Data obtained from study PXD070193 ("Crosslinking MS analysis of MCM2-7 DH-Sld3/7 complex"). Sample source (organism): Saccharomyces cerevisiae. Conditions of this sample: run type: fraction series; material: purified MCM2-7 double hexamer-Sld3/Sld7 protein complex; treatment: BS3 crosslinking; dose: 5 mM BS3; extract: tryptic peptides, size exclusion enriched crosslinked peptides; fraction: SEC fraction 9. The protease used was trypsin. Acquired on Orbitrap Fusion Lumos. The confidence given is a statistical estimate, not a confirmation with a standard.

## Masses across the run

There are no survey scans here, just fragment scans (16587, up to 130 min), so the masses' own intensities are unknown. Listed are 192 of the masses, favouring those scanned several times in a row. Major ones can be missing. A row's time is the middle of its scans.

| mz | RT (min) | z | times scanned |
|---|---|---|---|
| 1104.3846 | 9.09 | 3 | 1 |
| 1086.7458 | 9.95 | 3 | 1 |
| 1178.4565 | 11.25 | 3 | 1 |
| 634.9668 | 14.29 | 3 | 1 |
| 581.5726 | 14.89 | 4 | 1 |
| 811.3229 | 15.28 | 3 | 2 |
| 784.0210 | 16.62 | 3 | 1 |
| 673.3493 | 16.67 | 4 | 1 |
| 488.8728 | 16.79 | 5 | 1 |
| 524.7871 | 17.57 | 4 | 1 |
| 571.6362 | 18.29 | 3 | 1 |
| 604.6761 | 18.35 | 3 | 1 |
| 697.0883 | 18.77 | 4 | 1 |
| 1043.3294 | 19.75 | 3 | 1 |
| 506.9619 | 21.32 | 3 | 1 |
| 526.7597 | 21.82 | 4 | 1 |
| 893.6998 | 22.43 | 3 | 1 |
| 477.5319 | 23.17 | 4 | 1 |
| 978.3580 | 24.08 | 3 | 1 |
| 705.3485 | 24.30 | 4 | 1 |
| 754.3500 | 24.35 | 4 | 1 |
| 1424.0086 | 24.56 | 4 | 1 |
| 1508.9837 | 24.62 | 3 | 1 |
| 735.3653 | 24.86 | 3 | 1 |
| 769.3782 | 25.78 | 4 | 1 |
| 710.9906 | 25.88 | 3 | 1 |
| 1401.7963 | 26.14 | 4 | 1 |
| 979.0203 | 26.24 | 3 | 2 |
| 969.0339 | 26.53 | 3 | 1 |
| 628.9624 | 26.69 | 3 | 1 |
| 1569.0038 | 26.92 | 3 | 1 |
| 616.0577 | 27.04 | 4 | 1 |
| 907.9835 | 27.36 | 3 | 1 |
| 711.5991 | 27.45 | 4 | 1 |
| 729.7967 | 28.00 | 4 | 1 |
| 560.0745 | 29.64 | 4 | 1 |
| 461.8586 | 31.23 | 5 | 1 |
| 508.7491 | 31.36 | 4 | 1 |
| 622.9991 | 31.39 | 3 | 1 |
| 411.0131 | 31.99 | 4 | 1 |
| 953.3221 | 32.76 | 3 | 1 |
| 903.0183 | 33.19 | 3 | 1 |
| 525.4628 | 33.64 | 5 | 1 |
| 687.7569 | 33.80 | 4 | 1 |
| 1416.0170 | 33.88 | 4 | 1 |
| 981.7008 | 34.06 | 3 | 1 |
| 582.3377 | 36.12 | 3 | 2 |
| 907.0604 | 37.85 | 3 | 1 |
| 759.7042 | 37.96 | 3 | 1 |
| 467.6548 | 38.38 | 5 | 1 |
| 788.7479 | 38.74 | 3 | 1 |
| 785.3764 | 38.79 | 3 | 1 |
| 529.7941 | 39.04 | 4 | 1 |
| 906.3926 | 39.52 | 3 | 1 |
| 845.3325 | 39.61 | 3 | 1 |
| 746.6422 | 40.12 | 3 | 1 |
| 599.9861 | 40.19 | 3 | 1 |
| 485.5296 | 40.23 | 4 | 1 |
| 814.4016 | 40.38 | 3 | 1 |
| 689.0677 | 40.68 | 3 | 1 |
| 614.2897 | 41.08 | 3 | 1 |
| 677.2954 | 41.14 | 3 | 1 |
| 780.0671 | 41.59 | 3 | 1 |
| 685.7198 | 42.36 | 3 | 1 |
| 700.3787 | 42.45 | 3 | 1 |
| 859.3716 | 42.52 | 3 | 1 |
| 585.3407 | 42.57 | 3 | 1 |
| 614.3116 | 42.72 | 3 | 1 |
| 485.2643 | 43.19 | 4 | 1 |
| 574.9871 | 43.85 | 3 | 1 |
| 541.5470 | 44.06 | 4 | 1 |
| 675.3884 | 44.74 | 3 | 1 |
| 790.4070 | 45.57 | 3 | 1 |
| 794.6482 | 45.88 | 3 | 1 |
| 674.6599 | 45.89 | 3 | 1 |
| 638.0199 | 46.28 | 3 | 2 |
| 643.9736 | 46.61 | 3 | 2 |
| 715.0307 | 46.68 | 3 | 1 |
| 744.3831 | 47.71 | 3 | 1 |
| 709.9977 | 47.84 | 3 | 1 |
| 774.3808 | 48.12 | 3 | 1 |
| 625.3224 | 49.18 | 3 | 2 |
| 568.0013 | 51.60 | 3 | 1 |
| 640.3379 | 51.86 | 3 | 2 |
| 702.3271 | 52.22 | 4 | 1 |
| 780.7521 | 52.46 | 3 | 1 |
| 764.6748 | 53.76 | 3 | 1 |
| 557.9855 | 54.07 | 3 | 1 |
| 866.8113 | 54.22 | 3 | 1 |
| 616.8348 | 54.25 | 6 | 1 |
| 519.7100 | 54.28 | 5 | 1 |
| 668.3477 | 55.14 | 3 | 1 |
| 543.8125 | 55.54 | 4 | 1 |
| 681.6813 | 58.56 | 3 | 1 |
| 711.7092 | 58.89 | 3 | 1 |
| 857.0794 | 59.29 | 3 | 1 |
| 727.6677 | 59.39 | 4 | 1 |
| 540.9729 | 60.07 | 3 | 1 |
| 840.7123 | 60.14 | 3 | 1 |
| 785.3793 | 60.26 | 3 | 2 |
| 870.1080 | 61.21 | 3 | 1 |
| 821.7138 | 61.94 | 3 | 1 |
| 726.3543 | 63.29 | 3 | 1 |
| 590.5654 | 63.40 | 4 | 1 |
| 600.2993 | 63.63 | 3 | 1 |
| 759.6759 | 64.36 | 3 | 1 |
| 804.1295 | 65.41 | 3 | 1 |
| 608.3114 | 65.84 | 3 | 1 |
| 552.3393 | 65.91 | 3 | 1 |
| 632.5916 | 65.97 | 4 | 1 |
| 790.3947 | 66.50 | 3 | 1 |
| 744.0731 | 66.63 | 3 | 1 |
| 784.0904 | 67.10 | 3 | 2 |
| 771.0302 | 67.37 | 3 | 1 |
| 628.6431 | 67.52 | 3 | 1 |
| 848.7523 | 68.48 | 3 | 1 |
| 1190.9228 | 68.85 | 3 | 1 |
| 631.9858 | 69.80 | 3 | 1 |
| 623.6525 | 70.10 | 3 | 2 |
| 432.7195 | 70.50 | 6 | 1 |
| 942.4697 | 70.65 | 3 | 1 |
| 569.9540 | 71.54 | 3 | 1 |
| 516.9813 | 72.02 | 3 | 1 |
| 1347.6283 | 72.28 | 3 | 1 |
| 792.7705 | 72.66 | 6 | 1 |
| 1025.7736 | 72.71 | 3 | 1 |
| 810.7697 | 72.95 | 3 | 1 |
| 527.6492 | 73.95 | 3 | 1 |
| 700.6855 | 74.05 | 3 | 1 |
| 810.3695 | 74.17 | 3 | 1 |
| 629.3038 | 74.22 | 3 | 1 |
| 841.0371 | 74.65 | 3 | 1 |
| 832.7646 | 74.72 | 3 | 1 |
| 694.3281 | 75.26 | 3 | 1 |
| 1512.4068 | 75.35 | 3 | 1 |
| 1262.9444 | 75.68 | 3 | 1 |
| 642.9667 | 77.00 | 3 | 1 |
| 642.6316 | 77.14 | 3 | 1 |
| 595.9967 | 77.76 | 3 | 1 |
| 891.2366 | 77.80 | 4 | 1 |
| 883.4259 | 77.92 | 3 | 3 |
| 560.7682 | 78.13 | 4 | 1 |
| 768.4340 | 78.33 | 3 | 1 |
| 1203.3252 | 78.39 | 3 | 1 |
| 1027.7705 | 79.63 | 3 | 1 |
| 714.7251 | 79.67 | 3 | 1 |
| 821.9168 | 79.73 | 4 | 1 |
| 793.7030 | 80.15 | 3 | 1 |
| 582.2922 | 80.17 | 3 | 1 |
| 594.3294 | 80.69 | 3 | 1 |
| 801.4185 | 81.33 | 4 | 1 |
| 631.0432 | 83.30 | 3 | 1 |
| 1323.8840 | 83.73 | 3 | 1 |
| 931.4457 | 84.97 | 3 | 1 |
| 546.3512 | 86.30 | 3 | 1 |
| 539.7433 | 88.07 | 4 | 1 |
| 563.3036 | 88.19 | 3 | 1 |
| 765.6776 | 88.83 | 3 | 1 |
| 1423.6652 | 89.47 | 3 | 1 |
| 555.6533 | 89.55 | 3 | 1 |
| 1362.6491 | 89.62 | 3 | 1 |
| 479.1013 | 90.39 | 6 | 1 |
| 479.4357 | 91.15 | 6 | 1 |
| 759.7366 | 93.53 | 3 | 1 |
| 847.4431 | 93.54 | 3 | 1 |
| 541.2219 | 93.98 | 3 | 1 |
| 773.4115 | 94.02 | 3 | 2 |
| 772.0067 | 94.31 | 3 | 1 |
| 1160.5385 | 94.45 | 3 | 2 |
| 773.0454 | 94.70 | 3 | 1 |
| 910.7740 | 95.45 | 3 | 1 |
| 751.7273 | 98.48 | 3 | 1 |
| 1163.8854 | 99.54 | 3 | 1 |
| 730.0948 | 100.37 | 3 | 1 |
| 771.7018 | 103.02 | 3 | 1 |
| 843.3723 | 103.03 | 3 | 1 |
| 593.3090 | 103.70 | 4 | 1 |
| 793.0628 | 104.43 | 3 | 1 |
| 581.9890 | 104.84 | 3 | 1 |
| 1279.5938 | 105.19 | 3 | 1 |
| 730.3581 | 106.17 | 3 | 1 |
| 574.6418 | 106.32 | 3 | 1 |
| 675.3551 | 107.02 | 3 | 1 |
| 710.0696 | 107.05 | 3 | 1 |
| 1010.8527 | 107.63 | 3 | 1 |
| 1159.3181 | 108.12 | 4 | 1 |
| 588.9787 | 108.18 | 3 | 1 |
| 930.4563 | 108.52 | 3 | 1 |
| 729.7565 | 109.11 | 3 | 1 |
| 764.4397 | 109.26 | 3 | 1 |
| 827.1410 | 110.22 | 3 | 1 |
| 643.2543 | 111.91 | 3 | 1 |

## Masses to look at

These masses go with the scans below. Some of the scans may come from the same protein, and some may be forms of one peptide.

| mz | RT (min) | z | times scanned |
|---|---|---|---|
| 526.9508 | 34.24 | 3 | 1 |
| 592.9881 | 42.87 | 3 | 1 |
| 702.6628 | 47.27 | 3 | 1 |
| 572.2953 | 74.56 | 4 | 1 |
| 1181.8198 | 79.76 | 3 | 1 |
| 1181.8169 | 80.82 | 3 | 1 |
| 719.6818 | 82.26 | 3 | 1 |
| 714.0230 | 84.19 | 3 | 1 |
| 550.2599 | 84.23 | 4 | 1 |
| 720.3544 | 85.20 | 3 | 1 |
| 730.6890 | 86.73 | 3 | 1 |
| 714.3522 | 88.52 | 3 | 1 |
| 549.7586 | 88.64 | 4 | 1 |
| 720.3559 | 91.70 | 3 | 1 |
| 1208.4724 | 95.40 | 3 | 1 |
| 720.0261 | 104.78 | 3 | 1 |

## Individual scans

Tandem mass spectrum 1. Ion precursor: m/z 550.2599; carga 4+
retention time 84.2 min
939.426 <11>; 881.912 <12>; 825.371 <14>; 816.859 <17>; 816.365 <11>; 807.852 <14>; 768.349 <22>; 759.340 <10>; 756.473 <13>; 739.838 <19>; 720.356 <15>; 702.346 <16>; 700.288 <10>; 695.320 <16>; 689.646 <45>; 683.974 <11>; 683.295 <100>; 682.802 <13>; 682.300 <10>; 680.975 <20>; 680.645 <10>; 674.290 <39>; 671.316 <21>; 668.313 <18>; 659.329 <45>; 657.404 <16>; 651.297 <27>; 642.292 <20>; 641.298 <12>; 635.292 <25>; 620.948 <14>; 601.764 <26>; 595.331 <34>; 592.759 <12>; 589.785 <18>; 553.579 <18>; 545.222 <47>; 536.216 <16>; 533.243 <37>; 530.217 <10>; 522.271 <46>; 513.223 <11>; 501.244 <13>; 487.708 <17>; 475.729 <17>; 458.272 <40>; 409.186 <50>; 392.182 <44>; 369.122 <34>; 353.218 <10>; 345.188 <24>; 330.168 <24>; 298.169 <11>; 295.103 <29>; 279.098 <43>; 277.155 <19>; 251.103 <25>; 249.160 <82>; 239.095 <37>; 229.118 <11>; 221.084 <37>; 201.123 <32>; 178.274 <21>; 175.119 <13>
Explained peaks:
mz,ion
175.119,y1 +R
409.186,y3 +SM[Oxidation]
522.271,y4 +L
659.329,y5 +H
330.168,y5++
475.729,y7++ +YQ
545.222,y8++ +D[Cation:Al]
601.764,y9++ +I
683.295,y10++ +Y
739.838,y11++ +I
641.298,y15+++
277.155,b2 +IY
392.182,b3 +D
720.356,b6 +LNT
345.188,y3-CH4SO
458.272,y4-CH4SO
595.331,y5-CH4SO
298.169,y5-CH4SO++
513.223,y8-CH4SO++
536.216,y8-H2O++
592.759,y9-H2O++
651.297,y10-CH4SO++
674.290,y10-H2O++
702.346,b6-H2O
249.160,a2
201.123,int(LS)
229.118,int(DL)
251.103,int(YD-CO)
279.098,int(YD)
Proposed peptide: IYDLNTIYIDYQHLSM[Oxidation]R plus an aluminium ion in place of three protons (+23.958 Da), site not determined
How sure: 0.90
Protein: DNA replication licensing factor MCM6 (MCM6, P53091)

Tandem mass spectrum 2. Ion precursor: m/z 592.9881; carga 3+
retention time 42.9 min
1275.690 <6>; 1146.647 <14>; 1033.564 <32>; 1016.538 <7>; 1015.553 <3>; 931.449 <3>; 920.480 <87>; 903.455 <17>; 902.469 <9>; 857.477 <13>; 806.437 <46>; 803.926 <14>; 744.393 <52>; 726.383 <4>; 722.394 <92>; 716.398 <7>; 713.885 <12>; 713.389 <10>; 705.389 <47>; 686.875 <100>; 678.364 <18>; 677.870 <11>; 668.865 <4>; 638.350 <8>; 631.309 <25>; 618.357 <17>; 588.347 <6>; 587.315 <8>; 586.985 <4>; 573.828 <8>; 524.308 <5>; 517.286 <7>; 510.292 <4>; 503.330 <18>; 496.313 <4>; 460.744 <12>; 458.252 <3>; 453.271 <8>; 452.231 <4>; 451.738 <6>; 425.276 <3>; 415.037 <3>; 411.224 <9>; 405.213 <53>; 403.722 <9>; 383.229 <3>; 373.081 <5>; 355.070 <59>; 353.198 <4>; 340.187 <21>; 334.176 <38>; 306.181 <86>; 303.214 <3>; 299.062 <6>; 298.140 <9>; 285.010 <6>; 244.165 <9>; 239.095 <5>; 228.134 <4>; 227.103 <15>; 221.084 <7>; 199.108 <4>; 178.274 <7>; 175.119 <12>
Explained peaks:
mz,ion
175.119,y1 +R
303.214,y2 +K
503.330,y4 +SL
618.357,y5 +D
705.389,y6 +S
353.198,y6++
806.437,y7 +T
403.722,y7++
920.480,y8 +N
460.744,y8++
1033.564,y9 +L
517.286,y9++
1146.647,y10 +L
573.828,y10++
1275.690,y11 +E
638.350,y11++
686.875,y12++ +P
458.252,y12+++
722.394,y13++ +A
803.926,y14++ +Y
334.176,b2 +K[Acetyl]Y
405.213,b3 +A
631.309,b5 +PE
744.393,b6 +L
857.477,b7 +L
902.469,y8-H2O
903.455,y8-NH3
451.738,y8-H2O++
452.231,y8-NH3++
1015.553,y9-H2O
1016.538,y9-NH3
677.870,y12-H2O++
678.364,y12-NH3++
713.389,y13-H2O++
713.885,y13-NH3++
726.383,b6-H2O
306.181,a2
716.398,a6
586.985,precursor-H2O+++
587.315,precursor-NH3+++
199.108,int(PE-CO)
227.103,int(PE)
228.134,int(LN)
298.140,int(APE)
340.187,int(PEL)
411.224,int(APEL)
453.271,int(PELL)
Proposed peptide: K[Acetyl]YAPELLNTSDSLKR
How sure: 0.85
Other contenders: [Acetyl]-KYAPELLNTSDSLKR (0.05)
Same sequence; the site is what is uncertain.
Protein: DNA replication licensing factor MCM6 (MCM6, P53091)

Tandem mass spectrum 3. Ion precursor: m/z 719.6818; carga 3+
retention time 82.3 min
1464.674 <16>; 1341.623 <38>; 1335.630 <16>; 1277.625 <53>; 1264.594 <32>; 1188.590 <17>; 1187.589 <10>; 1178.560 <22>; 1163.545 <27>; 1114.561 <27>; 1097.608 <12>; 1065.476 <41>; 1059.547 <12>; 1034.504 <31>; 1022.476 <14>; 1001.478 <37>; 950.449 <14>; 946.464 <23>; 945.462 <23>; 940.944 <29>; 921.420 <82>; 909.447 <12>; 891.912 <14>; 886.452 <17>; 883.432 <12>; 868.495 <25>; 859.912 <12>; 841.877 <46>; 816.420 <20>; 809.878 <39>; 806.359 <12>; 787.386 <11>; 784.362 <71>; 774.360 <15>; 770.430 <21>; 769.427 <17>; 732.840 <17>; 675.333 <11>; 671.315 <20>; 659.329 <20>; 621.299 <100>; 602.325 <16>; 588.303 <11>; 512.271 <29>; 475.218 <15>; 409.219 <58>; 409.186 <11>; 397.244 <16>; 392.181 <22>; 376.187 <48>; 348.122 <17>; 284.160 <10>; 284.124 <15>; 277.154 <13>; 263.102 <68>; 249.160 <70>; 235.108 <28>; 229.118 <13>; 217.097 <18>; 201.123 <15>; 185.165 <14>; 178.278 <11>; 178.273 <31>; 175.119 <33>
Compared with scan 1, this peptide measures about 40.99 Da lighter. The peaks in common include that scan's b2, b3, y1, y3 and y5.
Explained peaks:
mz,ion
175.119,y1 +R
409.186,y3 +SM[Oxidation]
659.329,y5 +HL
787.386,y6 +Q
950.449,y7 +Y
1065.476,y8 +D
1178.560,y9 +I
1341.623,y10 +Y
671.315,y10++
883.432,y14++
940.944,y15++ +D
1022.476,y16++ +Y
277.154,b2 +IY
392.181,b3 +D
816.420,b7
886.452,y7-CH4SO
1001.478,y8-CH4SO
1114.561,y9-CH4SO
1277.625,y10-CH4SO
809.878,b13-NH3++
909.447,b15-H2O++
249.160,a2
475.218,int(N[Ammonia-loss]TIY)
Proposed peptide: IYDLN[Ammonia-loss]TIYIDYQHLSM[Oxidation]R
How sure: 0.70
Other contenders: anything else (0.30)
Protein: DNA replication licensing factor MCM6 (MCM6, P53091), if the peptide is right

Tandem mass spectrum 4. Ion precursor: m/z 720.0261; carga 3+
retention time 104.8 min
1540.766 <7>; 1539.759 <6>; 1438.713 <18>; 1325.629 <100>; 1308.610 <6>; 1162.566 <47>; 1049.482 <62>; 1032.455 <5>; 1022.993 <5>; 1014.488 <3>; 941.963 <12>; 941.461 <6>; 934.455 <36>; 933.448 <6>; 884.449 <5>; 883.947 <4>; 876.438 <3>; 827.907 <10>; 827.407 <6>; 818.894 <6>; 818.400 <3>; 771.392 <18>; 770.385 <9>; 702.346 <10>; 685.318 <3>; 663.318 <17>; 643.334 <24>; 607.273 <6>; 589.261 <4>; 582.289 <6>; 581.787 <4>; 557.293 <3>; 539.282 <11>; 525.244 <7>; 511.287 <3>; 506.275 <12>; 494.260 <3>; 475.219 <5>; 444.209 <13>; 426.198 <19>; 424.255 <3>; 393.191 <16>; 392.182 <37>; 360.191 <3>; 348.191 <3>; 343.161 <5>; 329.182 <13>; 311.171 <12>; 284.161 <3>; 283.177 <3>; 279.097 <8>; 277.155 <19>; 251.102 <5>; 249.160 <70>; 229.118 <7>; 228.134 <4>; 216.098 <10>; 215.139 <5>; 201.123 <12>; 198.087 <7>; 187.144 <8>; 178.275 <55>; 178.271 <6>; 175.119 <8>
Against scan 1, this peptide measures about 39.95 Da lighter. Shared peaks include that scan's b2, b3 and y1. Moved by the same mass, divided by the ion's charge: scan 1's y8++ to 525.244, y9++ to 581.787, y10++ to 663.318.
Explained peaks:
mz,ion
175.119,y1 +R
393.191,y3 +SM
506.275,y4 +L
643.334,y5 +H
771.392,y6 +Q
934.455,y7 +Y
1049.482,y8 +D
525.244,y8++
1162.566,y9 +I
581.787,y9++
1325.629,y10 +Y
663.318,y10++
1438.713,y11 +I
1539.759,y12 +T
770.385,y12++
827.407,y13++ +N
883.947,y14++ +L
941.461,y15++ +D
1022.993,y16++ +Y
277.155,b2 +IY
392.182,b3 +D
1032.455,y8-NH3
1308.610,y10-NH3
818.894,y13-NH3++
1014.488,y16-NH3++
702.346,b6-H2O
249.160,a2
187.144,int(TI-CO)
198.087,int(NT-H2O)
201.123,int(LS)
215.139,int(TI)
216.098,int(NT)
228.134,int(LN)
229.118,int(DL)
251.102,int(YD-CO)
279.097,int(YD)
311.171,int(LNT-H2O)
329.182,int(LNT)
343.161,int(DLN)
444.209,int(DLNT)
827.907,y13++ isotope
884.449,y14++ isotope
941.963,y15++ isotope
1540.766,y12 isotope
Proposed peptide: IYDLNTIYIDYQHLSMR
How sure: 0.99
Protein: DNA replication licensing factor MCM6 (MCM6, P53091)

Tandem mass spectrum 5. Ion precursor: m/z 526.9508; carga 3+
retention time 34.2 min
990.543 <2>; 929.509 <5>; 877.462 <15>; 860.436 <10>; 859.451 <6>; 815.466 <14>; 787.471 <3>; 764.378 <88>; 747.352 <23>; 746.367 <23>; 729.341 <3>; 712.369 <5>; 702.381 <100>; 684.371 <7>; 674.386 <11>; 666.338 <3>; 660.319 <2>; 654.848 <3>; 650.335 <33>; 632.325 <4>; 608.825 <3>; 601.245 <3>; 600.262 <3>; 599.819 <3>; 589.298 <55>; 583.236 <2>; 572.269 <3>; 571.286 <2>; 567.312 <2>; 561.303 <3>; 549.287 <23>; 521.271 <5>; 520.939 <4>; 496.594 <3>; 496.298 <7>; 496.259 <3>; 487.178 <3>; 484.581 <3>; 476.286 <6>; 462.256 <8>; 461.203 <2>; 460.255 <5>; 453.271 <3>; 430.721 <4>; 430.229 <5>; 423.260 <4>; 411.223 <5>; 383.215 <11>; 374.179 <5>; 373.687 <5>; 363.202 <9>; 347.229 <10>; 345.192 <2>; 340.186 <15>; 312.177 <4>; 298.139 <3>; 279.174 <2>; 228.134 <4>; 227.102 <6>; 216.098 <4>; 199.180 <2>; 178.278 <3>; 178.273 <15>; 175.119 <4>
Explained peaks:
mz,ion
347.229,y3 +SLK
462.256,y4 +D
549.287,y5 +S
650.335,y6 +T
764.378,y7 +N
877.462,y8 +L
990.543,y9 +L
608.825,y11++ +PE
363.202,b3 +KYA
460.255,b4 +P
589.298,b5 +E
702.381,b6 +L
815.466,b7 +L
929.509,b8 +N
632.325,y6-H2O
746.367,y7-H2O
747.352,y7-NH3
373.687,y7-H2O++
374.179,y7-NH3++
859.451,y8-H2O
860.436,y8-NH3
430.229,y8-H2O++
430.721,y8-NH3++
599.819,y11-H2O++
345.192,b3-H2O
571.286,b5-H2O
572.269,b5-NH3
684.371,b6-H2O
561.303,a5
674.386,a6
787.471,a7
521.271,precursor-NH3+++
216.098,int(NT)
227.102,int(PE)
228.134,int(LN)
298.139,int(APE)
340.186,int(PEL)
411.223,int(APEL)
453.271,int(PELL)
461.203,int(YAPE)
567.312,int(PELLN)
Proposed peptide: KYAPELLNTSDSLK
How sure: 0.99
Protein: DNA replication licensing factor MCM6 (MCM6, P53091)

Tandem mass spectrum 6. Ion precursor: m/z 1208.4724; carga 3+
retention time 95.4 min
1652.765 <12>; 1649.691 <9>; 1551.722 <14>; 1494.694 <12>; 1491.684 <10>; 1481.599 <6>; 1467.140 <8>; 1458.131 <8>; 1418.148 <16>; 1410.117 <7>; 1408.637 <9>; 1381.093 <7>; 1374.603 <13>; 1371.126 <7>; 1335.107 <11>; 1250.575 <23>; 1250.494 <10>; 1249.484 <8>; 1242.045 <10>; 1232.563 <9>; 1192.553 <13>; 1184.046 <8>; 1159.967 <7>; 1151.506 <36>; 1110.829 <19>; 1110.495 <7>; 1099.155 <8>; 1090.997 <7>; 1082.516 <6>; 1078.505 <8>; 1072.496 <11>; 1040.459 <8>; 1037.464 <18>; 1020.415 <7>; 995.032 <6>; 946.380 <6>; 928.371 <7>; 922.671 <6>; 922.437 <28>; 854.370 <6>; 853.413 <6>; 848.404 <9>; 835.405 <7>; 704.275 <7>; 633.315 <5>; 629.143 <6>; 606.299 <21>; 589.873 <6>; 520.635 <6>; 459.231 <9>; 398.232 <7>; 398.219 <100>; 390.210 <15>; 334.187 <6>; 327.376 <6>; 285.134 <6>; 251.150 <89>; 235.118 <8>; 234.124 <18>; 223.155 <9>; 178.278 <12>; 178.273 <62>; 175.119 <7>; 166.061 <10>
Explained peaks:
mz,ion
175.119,y1 +R
390.210,y3 +SQ
704.275,y5 +FS[Phospho]
1020.415,y8 +STQ
1249.484,y10 +ND
1649.691,y14
251.150,b2 +LH
398.219,b3 +F
459.231,y4-H3PO4
606.299,y5-H3PO4
835.405,y7-H3PO4
922.437,y8-H3PO4
1037.464,y9-H3PO4
1151.506,y10-H3PO4
1250.575,y11-H3PO4
1494.694,y13-H3PO4
1551.722,y14-H3PO4
1652.765,y15-H3PO4
946.380,b8-H3PO4
223.155,a2
235.118,int(PH)
285.134,int(HF)
334.187,int(PHV)
1250.494,y10 isotope
Proposed peptide: LHFPSS[Phospho]S[Phospho]QPHVS[Phospho]NSQTGPFVNDSTQFS[Phospho]SQR
How sure: 0.30
Other contenders: LHFPS[Phospho]SS[Phospho]QPHVS[Phospho]NSQTGPFVNDSTQFS[Phospho]SQR (0.25); LHFPS[Phospho]S[Phospho]SQPHVS[Phospho]NSQTGPFVNDSTQFS[Phospho]SQR (0.20); LHFPSS[Phospho]S[Phospho]QPHVSNS[Phospho]QTGPFVNDSTQFS[Phospho]SQR (0.10); anything else (0.15)
Same sequence; the site is what is uncertain.
Protein: DNA replication licensing factor MCM6 (MCM6, P53091), if the peptide is right

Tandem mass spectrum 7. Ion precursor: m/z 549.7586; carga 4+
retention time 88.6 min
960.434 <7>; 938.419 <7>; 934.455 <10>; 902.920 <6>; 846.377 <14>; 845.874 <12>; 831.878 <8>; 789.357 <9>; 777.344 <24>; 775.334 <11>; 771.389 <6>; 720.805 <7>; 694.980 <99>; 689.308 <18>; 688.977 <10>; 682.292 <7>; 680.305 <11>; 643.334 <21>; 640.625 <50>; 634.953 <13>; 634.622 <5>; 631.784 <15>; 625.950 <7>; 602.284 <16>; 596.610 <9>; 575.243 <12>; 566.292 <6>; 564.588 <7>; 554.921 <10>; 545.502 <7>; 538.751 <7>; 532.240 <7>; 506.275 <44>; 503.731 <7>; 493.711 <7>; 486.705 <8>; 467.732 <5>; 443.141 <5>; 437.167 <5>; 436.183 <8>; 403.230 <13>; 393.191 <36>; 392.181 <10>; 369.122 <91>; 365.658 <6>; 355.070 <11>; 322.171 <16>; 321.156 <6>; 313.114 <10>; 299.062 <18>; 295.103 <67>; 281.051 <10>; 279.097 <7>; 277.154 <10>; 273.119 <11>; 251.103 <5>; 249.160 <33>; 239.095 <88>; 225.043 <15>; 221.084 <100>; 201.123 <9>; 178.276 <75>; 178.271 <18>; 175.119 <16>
Compared with scan 4, this peptide measures about 37.95 Da heavier. Shared peaks include that scan's b2, b3, y1, y3, y4, y5, y6 and y7. Shifted by that mass, divided by the ion's charge: that scan's y10++ to 682.292, y12++ to 789.357, y13++ to 846.377, y14++ to 902.920, y15++ to 960.434.
Explained peaks:
mz,ion
175.119,y1 +R
393.191,y3 +SM
506.275,y4 +L
643.334,y5 +H
322.171,y5++
771.389,y6 +Q
934.455,y7 +Y
467.732,y7++
682.292,y10++ +YID[Cation:Ca]
789.357,y12++ +TI
846.377,y13++ +N
564.588,y13+++
902.920,y14++ +L
602.284,y14+++
960.434,y15++ +D
640.625,y15+++
694.980,y16+++ +Y
277.154,b2 +IY
392.181,b3 +D
845.874,b13++
249.160,a2
545.502,precursor-NH3++++
Proposed peptide: IYDLNTIYIDYQHLSMR plus a calcium ion in place of two protons (+37.947 Da), site not determined
How sure: 0.90
Protein: DNA replication licensing factor MCM6 (MCM6, P53091)

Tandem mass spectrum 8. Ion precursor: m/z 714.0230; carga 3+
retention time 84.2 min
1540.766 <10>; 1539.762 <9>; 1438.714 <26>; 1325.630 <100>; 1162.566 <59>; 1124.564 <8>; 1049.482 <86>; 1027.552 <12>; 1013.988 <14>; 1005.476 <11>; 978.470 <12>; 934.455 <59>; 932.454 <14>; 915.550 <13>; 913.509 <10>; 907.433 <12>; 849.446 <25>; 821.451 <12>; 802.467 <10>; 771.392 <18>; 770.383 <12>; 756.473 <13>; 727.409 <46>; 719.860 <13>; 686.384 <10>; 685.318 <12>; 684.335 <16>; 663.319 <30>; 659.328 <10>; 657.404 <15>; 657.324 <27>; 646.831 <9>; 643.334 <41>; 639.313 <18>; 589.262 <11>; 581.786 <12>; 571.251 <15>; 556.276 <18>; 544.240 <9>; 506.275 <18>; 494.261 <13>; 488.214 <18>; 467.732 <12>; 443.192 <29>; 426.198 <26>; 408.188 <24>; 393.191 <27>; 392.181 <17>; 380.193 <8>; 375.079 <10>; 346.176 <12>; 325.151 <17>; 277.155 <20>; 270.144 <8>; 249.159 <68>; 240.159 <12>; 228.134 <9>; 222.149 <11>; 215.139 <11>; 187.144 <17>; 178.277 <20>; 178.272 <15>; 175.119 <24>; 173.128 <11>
Explained peaks:
mz,ion
175.119,y1 +R
393.191,y3 +SM
506.275,y4 +L
643.334,y5 +H
771.392,y6 +Q
934.455,y7 +Y
467.732,y7++
1049.482,y8 +D
1162.566,y9 +I
581.786,y9++
1325.630,y10 +Y
663.319,y10++
1438.714,y11 +I
719.860,y11++
1539.762,y12 +T
770.383,y12++
932.454,y15++ +D[Dehydrated]LN
1013.988,y16++ +Y
277.155,b2 +IY
1005.476,y16-NH3++
684.335,b6-H2O
685.318,b6-NH3
249.159,a2
346.176,a3
187.144,int(TI-CO)
215.139,int(TI)
228.134,int(LN)
325.151,int(D[Dehydrated]LN)
392.181,int(YID)
426.198,int(D[Dehydrated]LNT)
488.214,int(YD[Dehydrated]LN)
1540.766,y12 isotope
Proposed peptide: IYD[Dehydrated]LNTIYIDYQHLSMR
How sure: 0.40
Other contenders: IYDLNT[Dehydrated]IYIDYQHLSMR (0.10); anything else (0.50)
Same sequence; the site is what is uncertain.
Protein: DNA replication licensing factor MCM6 (MCM6, P53091), if the peptide is right

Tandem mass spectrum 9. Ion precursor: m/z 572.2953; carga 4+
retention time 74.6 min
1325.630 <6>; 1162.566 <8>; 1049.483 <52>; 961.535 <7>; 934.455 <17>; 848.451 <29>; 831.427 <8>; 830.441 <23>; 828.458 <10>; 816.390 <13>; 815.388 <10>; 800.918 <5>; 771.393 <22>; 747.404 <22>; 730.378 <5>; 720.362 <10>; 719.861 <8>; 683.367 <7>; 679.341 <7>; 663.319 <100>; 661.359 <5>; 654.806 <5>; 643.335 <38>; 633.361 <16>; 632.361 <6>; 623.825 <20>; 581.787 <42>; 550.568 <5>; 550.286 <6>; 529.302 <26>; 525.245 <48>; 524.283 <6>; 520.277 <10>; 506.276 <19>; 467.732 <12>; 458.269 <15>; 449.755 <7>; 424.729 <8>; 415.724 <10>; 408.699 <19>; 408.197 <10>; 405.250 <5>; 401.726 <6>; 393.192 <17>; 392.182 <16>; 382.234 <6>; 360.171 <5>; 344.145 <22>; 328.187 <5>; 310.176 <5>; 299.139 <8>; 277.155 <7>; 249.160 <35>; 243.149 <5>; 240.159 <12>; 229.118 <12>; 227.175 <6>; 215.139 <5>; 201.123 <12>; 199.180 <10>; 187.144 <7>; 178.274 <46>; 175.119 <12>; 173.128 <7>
Against scan 4, the neutral mass is about 128.10 Da heavier. The peaks in common include scan 4's y6, y7, y8, y8++, y9, y9++, y10 and y10++. Moved by the same mass: that scan's b2 to 405.250 (b3 here), b3 to 520.277 (b4 here).
Explained peaks:
mz,ion
175.119,y1 +R
393.192,y3 +SM
506.276,y4 +L
643.335,y5 +H
771.393,y6 +Q
934.455,y7 +Y
467.732,y7++
1049.483,y8 +D
525.245,y8++
1162.566,y9 +I
581.787,y9++
1325.630,y10 +Y
663.319,y10++
719.861,y11++ +I
405.250,b3 +KIY
520.277,b4 +D
633.361,b5 +L
747.404,b6 +N
848.451,b7 +T
424.729,b7++
961.535,b8 +I
654.806,y10-NH3++
730.378,b6-NH3
830.441,b7-H2O
831.427,b7-NH3
415.724,b7-H2O++
173.128,int(LS-CO)
187.144,int(TI-CO)
201.123,int(LS)
215.139,int(TI)
229.118,int(DL)
249.160,int(IY-CO)
277.155,int(IY)
392.182,int(IYD)
720.362,y11++ isotope
Proposed peptide: KIYDLNTIYIDYQHLSMR
How sure: 0.99
Protein: DNA replication licensing factor MCM6 (MCM6, P53091)

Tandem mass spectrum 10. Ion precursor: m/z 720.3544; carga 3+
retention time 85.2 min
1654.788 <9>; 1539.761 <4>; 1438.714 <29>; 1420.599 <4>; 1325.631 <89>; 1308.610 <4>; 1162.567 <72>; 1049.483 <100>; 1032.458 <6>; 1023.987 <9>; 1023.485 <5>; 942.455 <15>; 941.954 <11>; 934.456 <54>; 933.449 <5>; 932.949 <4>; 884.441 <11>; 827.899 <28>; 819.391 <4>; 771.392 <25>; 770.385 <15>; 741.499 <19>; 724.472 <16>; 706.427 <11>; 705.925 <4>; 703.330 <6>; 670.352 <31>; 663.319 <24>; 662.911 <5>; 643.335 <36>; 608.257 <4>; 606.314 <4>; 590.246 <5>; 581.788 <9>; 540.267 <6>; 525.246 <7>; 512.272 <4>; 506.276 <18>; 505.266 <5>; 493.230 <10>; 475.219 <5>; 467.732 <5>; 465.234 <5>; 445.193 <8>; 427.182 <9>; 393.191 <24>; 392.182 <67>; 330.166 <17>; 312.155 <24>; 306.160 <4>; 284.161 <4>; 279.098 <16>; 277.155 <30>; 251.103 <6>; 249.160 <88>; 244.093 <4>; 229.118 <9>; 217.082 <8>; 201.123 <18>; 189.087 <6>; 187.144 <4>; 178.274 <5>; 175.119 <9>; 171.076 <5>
Compared with scan 4, the neutral mass is about 0.98 Da heavier. Shared peaks include that scan's y8++, y9, y9++, y10, y10++, y11, y12 and y12++. Moved by the same mass, divided by the ion's charge: scan 4's y13++ to 827.899, y14++ to 884.441, y15++ to 941.954, y16++ to 1023.485.
Explained peaks:
mz,ion
175.119,y1 +R
306.160,y2 +M
393.191,y3 +S
506.276,y4 +L
643.335,y5 +H
771.392,y6 +Q
934.456,y7 +Y
467.732,y7++
1049.483,y8 +D
525.246,y8++
1162.567,y9 +I
581.788,y9++
1325.631,y10 +Y
663.319,y10++
1438.714,y11 +I
1539.761,y12 +T
770.385,y12++
1654.788,y13 +N[Deamidated]
827.899,y13++
884.441,y14++ +L
941.954,y15++ +D
1023.485,y16++ +Y
277.155,b2 +IY
392.182,b3 +D
505.266,b4 +L
1032.458,y8-NH3
1308.610,y10-NH3
819.391,y13-NH3++
932.949,y15-H2O++
933.449,y15-NH3++
703.330,b6-H2O
249.160,a2
189.087,int(N[Deamidated]T-CO)
201.123,int(LS)
217.082,int(N[Deamidated]T)
229.118,int(DL)
251.103,int(YD-CO)
279.098,int(YD)
312.155,int(LN[Deamidated]T-H2O)
330.166,int(LN[Deamidated]T)
445.193,int(DLN[Deamidated]T)
493.230,int(N[Deamidated]TIY)
942.455,y15++ isotope
1023.987,y16++ isotope
Proposed peptide: IYDLN[Deamidated]TIYIDYQHLSMR
How sure: 0.99
Protein: DNA replication licensing factor MCM6 (MCM6, P53091)

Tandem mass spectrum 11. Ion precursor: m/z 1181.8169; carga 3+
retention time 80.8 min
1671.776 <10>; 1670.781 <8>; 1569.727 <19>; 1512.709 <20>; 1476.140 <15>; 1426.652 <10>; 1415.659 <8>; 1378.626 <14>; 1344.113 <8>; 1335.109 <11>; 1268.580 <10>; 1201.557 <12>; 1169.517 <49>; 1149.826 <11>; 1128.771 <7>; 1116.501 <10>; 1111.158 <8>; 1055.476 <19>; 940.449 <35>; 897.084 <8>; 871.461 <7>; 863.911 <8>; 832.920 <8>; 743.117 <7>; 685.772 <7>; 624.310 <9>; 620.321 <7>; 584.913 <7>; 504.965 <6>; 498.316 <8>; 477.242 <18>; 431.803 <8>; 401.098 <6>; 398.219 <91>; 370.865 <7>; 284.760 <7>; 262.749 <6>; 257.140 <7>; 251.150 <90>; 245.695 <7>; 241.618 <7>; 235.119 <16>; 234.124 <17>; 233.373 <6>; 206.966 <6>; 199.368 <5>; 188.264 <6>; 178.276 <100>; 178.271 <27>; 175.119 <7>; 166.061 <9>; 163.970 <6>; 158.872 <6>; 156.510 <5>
Explained peaks:
mz,ion
175.119,y1 +R
477.242,y4 +SSQ
624.310,y5 +F
940.449,y8 +STQ
1055.476,y9 +D
1169.517,y10 +N
1268.580,y11 +V
1415.659,y12 +F
1512.709,y13 +P
1569.727,y14 +G
1670.781,y15 +T
251.150,b2 +LH
398.219,b3 +F
1201.557,y22-H3PO4++
235.119,int(PH)
1671.776,y15 isotope
Proposed peptide: LHFPSS[Phospho]S[Phospho]QPHVS[Phospho]NSQTGPFVNDSTQFSSQR
How sure: 0.20
Other contenders: LHFPS[Phospho]S[Phospho]SQPHVS[Phospho]NSQTGPFVNDSTQFSSQR (0.15); LHFPS[Phospho]SS[Phospho]QPHVS[Phospho]NSQTGPFVNDSTQFSSQR (0.15); LHFPSS[Phospho]S[Phospho]QPHVSNS[Phospho]QTGPFVNDSTQFSSQR (0.10); anything else (0.40)
Same sequence; the site is what is uncertain.
Protein: DNA replication licensing factor MCM6 (MCM6, P53091), if the peptide is right

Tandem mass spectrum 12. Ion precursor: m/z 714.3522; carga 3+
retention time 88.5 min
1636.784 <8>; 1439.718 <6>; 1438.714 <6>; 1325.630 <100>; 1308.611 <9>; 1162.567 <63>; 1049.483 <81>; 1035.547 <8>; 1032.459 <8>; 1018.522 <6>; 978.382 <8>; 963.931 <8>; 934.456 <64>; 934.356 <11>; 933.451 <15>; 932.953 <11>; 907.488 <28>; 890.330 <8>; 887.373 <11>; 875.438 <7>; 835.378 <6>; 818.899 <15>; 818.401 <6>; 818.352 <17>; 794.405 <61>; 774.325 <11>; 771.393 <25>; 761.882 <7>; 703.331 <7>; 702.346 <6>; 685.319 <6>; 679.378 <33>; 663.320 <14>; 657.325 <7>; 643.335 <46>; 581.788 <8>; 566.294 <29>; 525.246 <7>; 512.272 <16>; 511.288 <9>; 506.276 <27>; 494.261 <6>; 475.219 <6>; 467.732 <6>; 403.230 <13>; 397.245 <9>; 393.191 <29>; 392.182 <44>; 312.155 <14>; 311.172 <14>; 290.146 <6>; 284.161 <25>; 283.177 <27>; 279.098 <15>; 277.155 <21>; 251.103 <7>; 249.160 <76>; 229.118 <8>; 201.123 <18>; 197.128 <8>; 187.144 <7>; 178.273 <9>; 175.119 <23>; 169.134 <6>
Against scan 4, this peptide measures about 17.02 Da lighter. Shared peaks include that scan's y7, y8, y8++, y9, y9++, y10, y10++ and y11. Shifted by that mass, divided by the ion's charge: that scan's y13++ to 818.899, y14++ to 875.438, y15++ to 932.953.
Explained peaks:
mz,ion
175.119,y1 +R
393.191,y3 +SM
506.276,y4 +L
643.335,y5 +H
771.393,y6 +Q
934.456,y7 +Y
467.732,y7++
1049.483,y8 +D
525.246,y8++
1162.567,y9 +I
581.788,y9++
1325.630,y10 +Y
663.320,y10++
1438.714,y11 +I
1636.784,y13 +N[Ammonia-loss]T
818.899,y13++
875.438,y14++ +L
932.953,y15++ +D
277.155,b2 +IY
392.182,b3 +D
703.331,b6 +LN[Ammonia-loss]T
1032.459,y8-NH3
1308.611,y10-NH3
685.319,b6-H2O
249.160,a2
201.123,int(LS)
229.118,int(DL)
251.103,int(YD-CO)
279.098,int(YD)
312.155,int(LN[Ammonia-loss]T)
475.219,int(N[Ammonia-loss]TIY)
933.451,y15++ isotope
1439.718,y11 isotope
Proposed peptide: IYDLN[Ammonia-loss]TIYIDYQHLSMR
How sure: 0.65
Other contenders: anything else (0.35)
Protein: DNA replication licensing factor MCM6 (MCM6, P53091), if the peptide is right

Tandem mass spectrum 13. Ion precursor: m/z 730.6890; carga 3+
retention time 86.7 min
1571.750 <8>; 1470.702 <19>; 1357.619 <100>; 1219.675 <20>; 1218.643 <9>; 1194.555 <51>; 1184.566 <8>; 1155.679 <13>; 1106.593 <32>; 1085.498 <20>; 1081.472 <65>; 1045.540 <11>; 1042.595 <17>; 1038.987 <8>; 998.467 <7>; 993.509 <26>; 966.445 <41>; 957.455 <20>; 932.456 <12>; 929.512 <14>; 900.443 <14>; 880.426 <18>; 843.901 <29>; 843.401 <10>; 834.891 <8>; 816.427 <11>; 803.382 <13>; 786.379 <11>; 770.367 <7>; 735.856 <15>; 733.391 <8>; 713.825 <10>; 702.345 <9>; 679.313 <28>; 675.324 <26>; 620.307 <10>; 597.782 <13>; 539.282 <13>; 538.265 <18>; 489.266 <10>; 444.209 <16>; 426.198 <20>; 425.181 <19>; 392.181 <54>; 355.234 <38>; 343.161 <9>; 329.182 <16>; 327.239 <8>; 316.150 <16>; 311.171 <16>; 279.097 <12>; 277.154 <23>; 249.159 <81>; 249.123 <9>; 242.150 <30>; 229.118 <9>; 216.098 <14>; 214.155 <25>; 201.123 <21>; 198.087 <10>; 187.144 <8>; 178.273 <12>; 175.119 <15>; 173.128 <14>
Against scan 4, the neutral mass is about 31.99 Da heavier. Shared peaks include that scan's b2, b3 and y1. Moved by the same mass: scan 4's y3 to 425.181, y4 to 538.265, y5 to 675.324, y6 to 803.382, y7 to 966.445.
Explained peaks:
mz,ion
175.119,y1 +R
425.181,y3 +SM[Dioxidation]
538.265,y4 +L
675.324,y5 +H
803.382,y6 +Q
966.445,y7 +Y
1081.472,y8 +D
1194.555,y9 +I
597.782,y9++
1357.619,y10 +Y
679.313,y10++
1470.702,y11 +I
735.856,y11++
1571.750,y12 +T
786.379,y12++
843.401,y13++ +N
957.455,y15++ +DL
1038.987,y16++ +Y
277.154,b2 +IY
392.181,b3 +D
834.891,y13-NH3++
702.345,b6-H2O
249.159,a2
173.128,int(LS-CO)
198.087,int(NT-H2O)
201.123,int(LS)
216.098,int(NT)
229.118,int(DL)
279.097,int(YD)
311.171,int(LNT-H2O)
329.182,int(LNT)
343.161,int(DLN)
444.209,int(DLNT)
Proposed peptide: IYDLNTIYIDYQHLSM[Dioxidation]R
How sure: 0.90
Protein: DNA replication licensing factor MCM6 (MCM6, P53091)

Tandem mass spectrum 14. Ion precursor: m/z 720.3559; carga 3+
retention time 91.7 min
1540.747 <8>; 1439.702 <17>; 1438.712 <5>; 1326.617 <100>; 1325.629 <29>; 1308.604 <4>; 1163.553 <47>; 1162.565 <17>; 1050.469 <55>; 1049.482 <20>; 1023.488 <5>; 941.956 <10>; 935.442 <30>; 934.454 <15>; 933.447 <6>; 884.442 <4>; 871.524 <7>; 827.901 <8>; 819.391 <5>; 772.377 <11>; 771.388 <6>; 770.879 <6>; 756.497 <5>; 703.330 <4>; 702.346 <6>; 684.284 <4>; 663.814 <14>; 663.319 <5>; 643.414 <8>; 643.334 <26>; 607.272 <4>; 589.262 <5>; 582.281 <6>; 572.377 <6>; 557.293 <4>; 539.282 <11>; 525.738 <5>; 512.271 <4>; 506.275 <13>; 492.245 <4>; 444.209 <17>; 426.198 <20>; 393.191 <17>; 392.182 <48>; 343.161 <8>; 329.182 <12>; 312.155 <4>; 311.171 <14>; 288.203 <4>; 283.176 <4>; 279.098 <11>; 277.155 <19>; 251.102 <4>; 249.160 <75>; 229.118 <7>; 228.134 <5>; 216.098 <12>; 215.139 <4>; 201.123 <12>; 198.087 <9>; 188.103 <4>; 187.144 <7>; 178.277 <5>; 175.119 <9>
The same precursor as scan 10, but 7 min later. A modification may sit on another residue here, which would move the fragments between the two sites. The peaks in common include scan 10's y1, y3, y4, y5, y13++, y14++, y15++ and y16++.
Explained peaks:
mz,ion
175.119,y1 +R
393.191,y3 +SM
506.275,y4 +L
643.334,y5 +H
772.377,y6 +Q[Deamidated]
935.442,y7 +Y
1050.469,y8 +D
525.738,y8++
1163.553,y9 +I
582.281,y9++
1326.617,y10 +Y
663.814,y10++
1439.702,y11 +I
1540.747,y12 +T
770.879,y12++
827.901,y13++ +N
884.442,y14++ +L
941.956,y15++ +D
1023.488,y16++ +Y
277.155,b2 +IY
392.182,b3 +D
1308.604,y10-H2O
819.391,y13-NH3++
933.447,y15-NH3++
702.346,b6-H2O
703.330,b6-NH3
249.160,a2
187.144,int(TI-CO)
188.103,int(NT-CO)
198.087,int(NT-H2O)
201.123,int(LS)
215.139,int(TI)
216.098,int(NT)
228.134,int(LN)
229.118,int(DL)
251.102,int(YD-CO)
279.098,int(YD)
311.171,int(LNT-H2O)
329.182,int(LNT)
343.161,int(DLN)
444.209,int(DLNT)
492.245,int(NTIY)
771.388,y12++ isotope
Proposed peptide: IYDLNTIYIDYQ[Deamidated]HLSMR
How sure: 0.98
Protein: DNA replication licensing factor MCM6 (MCM6, P53091)

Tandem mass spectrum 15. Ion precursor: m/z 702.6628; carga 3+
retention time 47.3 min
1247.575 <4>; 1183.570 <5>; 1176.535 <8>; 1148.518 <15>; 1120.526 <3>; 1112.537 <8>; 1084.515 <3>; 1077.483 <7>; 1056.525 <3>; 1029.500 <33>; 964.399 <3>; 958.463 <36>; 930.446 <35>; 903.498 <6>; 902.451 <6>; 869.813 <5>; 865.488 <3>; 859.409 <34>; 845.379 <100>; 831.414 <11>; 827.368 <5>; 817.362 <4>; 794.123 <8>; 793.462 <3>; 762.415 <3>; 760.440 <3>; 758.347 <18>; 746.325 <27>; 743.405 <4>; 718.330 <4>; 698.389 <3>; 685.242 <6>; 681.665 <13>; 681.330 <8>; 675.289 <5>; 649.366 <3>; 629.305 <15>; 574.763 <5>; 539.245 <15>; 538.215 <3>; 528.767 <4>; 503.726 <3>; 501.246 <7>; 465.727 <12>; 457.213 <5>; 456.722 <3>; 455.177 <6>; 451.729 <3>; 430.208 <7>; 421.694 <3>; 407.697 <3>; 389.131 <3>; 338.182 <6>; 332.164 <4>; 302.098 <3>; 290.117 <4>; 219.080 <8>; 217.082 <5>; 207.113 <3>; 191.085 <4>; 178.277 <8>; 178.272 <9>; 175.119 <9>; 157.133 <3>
Explained peaks:
mz,ion
175.119,y1 +R
338.182,y2 +Y
501.246,y3 +Y
629.305,y4 +Q
758.347,y5 +E
845.379,y6 +S
958.463,y7 +I
1029.500,y8 +A
1176.535,y9 +M[Oxidation]
1247.575,y10 +A
219.080,b2 +SM
675.289,b6
746.325,b7 +A
859.409,b8 +L
430.208,b8++
930.446,b9 +A
465.727,b9++
1077.483,b10 +M[Oxidation]
539.245,b10++
1148.518,b11 +A
574.763,b11++
827.368,y6-H2O
1112.537,y9-CH4SO
1183.570,y10-CH4SO
421.694,b8-NH3++
456.722,b9-H2O++
457.213,b9-NH3++
1084.515,b11-CH4SO
191.085,a2
718.330,a7
831.414,a8
902.451,a9
1120.526,a11
681.330,precursor-CH4SO+++
217.082,int(SE)
290.117,int(AM[Oxidation]A)
332.164,int(LAM[Oxidation])
681.665,precursor-CH4SO+++ isotope
Proposed peptide: SMRENGALAM[Oxidation]AISEQYYR
How sure: 0.99
Protein: DNA replication licensing factor MCM6 (MCM6, P53091)

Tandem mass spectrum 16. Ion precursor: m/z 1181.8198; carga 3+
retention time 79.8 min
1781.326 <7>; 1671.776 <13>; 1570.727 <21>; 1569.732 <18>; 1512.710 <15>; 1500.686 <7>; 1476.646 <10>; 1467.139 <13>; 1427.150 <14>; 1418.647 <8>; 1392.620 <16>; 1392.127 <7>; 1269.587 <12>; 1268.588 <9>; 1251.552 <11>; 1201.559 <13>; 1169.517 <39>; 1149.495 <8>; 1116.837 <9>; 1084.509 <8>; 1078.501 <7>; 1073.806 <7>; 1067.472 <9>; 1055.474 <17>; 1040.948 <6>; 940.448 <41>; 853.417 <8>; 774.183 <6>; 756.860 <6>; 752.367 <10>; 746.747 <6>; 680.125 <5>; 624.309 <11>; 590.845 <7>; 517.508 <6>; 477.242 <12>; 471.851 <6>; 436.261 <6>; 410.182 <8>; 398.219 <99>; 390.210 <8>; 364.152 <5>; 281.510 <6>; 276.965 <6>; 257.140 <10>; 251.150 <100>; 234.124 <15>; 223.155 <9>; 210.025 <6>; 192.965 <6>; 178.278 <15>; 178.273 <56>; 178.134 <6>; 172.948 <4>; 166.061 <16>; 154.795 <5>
Explained peaks:
mz,ion
390.210,y3 +SQR
477.242,y4 +S
624.309,y5 +F
752.367,y6 +Q
853.417,y7 +T
940.448,y8 +S
1055.474,y9 +D
1169.517,y10 +N
1268.588,y11 +V
1512.710,y13 +PF
756.860,y13++
1569.732,y14 +G
251.150,b2 +LH
398.219,b3 +F
1251.552,y11-NH3
1084.509,y20-H3PO4++
1201.559,y22-H3PO4++
223.155,a2
1269.587,y11 isotope
1570.727,y14 isotope
Proposed peptide: LHFPS[Phospho]SS[Phospho]QPHVS[Phospho]NSQTGPFVNDSTQFSSQR
How sure: 0.25
Other contenders: LHFPS[Phospho]S[Phospho]SQPHVS[Phospho]NSQTGPFVNDSTQFSSQR (0.20); LHFPSS[Phospho]S[Phospho]QPHVS[Phospho]NSQTGPFVNDSTQFSSQR (0.20); LHFPS[Phospho]SS[Phospho]QPHVSNS[Phospho]QTGPFVNDSTQFSSQR (0.10); anything else (0.25)
Same sequence; the site is what is uncertain.
Protein: DNA replication licensing factor MCM6 (MCM6, P53091), if the peptide is right

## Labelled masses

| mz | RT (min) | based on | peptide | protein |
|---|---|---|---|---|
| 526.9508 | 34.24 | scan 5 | KYAPELLNTSDSLK | MCM6 |
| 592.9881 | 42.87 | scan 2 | K[Acetyl]YAPELLNTSDSLKR (site uncertain) | MCM6 |
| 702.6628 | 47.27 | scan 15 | SMRENGALAM[Oxidation]AISEQYYR | MCM6 |
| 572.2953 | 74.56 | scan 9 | KIYDLNTIYIDYQHLSMR | MCM6 |
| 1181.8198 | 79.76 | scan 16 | LHFPS[Phospho]SS[Phospho]QPHVS[Phospho]NSQTGPFVNDSTQFSSQR (only a guess) | MCM6, if the peptide is right |
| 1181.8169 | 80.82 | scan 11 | LHFPSS[Phospho]S[Phospho]QPHVS[Phospho]NSQTGPFVNDSTQFSSQR (only a guess) | MCM6, if the peptide is right |
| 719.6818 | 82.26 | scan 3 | IYDLN[Ammonia-loss]TIYIDYQHLSM[Oxidation]R (uncertain) | MCM6, if the peptide is right |
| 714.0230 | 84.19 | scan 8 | IYD[Dehydrated]LNTIYIDYQHLSMR (only a guess) | MCM6, if the peptide is right |
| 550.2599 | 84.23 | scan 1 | IYDLNTIYIDYQHLSM[Oxidation]R and an aluminium ion in place of three protons (+23.958 Da), position not fixed by the fragments | MCM6 |
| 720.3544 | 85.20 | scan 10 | IYDLN[Deamidated]TIYIDYQHLSMR | MCM6 |
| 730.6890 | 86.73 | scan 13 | IYDLNTIYIDYQHLSM[Dioxidation]R | MCM6 |
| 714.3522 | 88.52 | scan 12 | IYDLN[Ammonia-loss]TIYIDYQHLSMR (uncertain) | MCM6, if the peptide is right |
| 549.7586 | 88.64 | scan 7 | IYDLNTIYIDYQHLSMR, carrying a calcium ion in place of two protons (+37.947 Da) at an undetermined site | MCM6 |
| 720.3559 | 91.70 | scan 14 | IYDLNTIYIDYQ[Deamidated]HLSMR | MCM6 |
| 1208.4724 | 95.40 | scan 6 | LHFPSS[Phospho]S[Phospho]QPHVS[Phospho]NSQTGPFVNDSTQFS[Phospho]SQR (only a guess) | MCM6, if the peptide is right |
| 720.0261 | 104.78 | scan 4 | IYDLNTIYIDYQHLSMR | MCM6 |

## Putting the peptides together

- Scans 1, 2, 4, 5, 7, 9, 10, 13, 14 and 15: 5 peptides of DNA replication licensing factor MCM6 (MCM6, P53091). These scans cover residues 144-176 and 191-205 of its 1017 residues. Scans 3, 6, 8, 11, 12 and 16 may belong here too.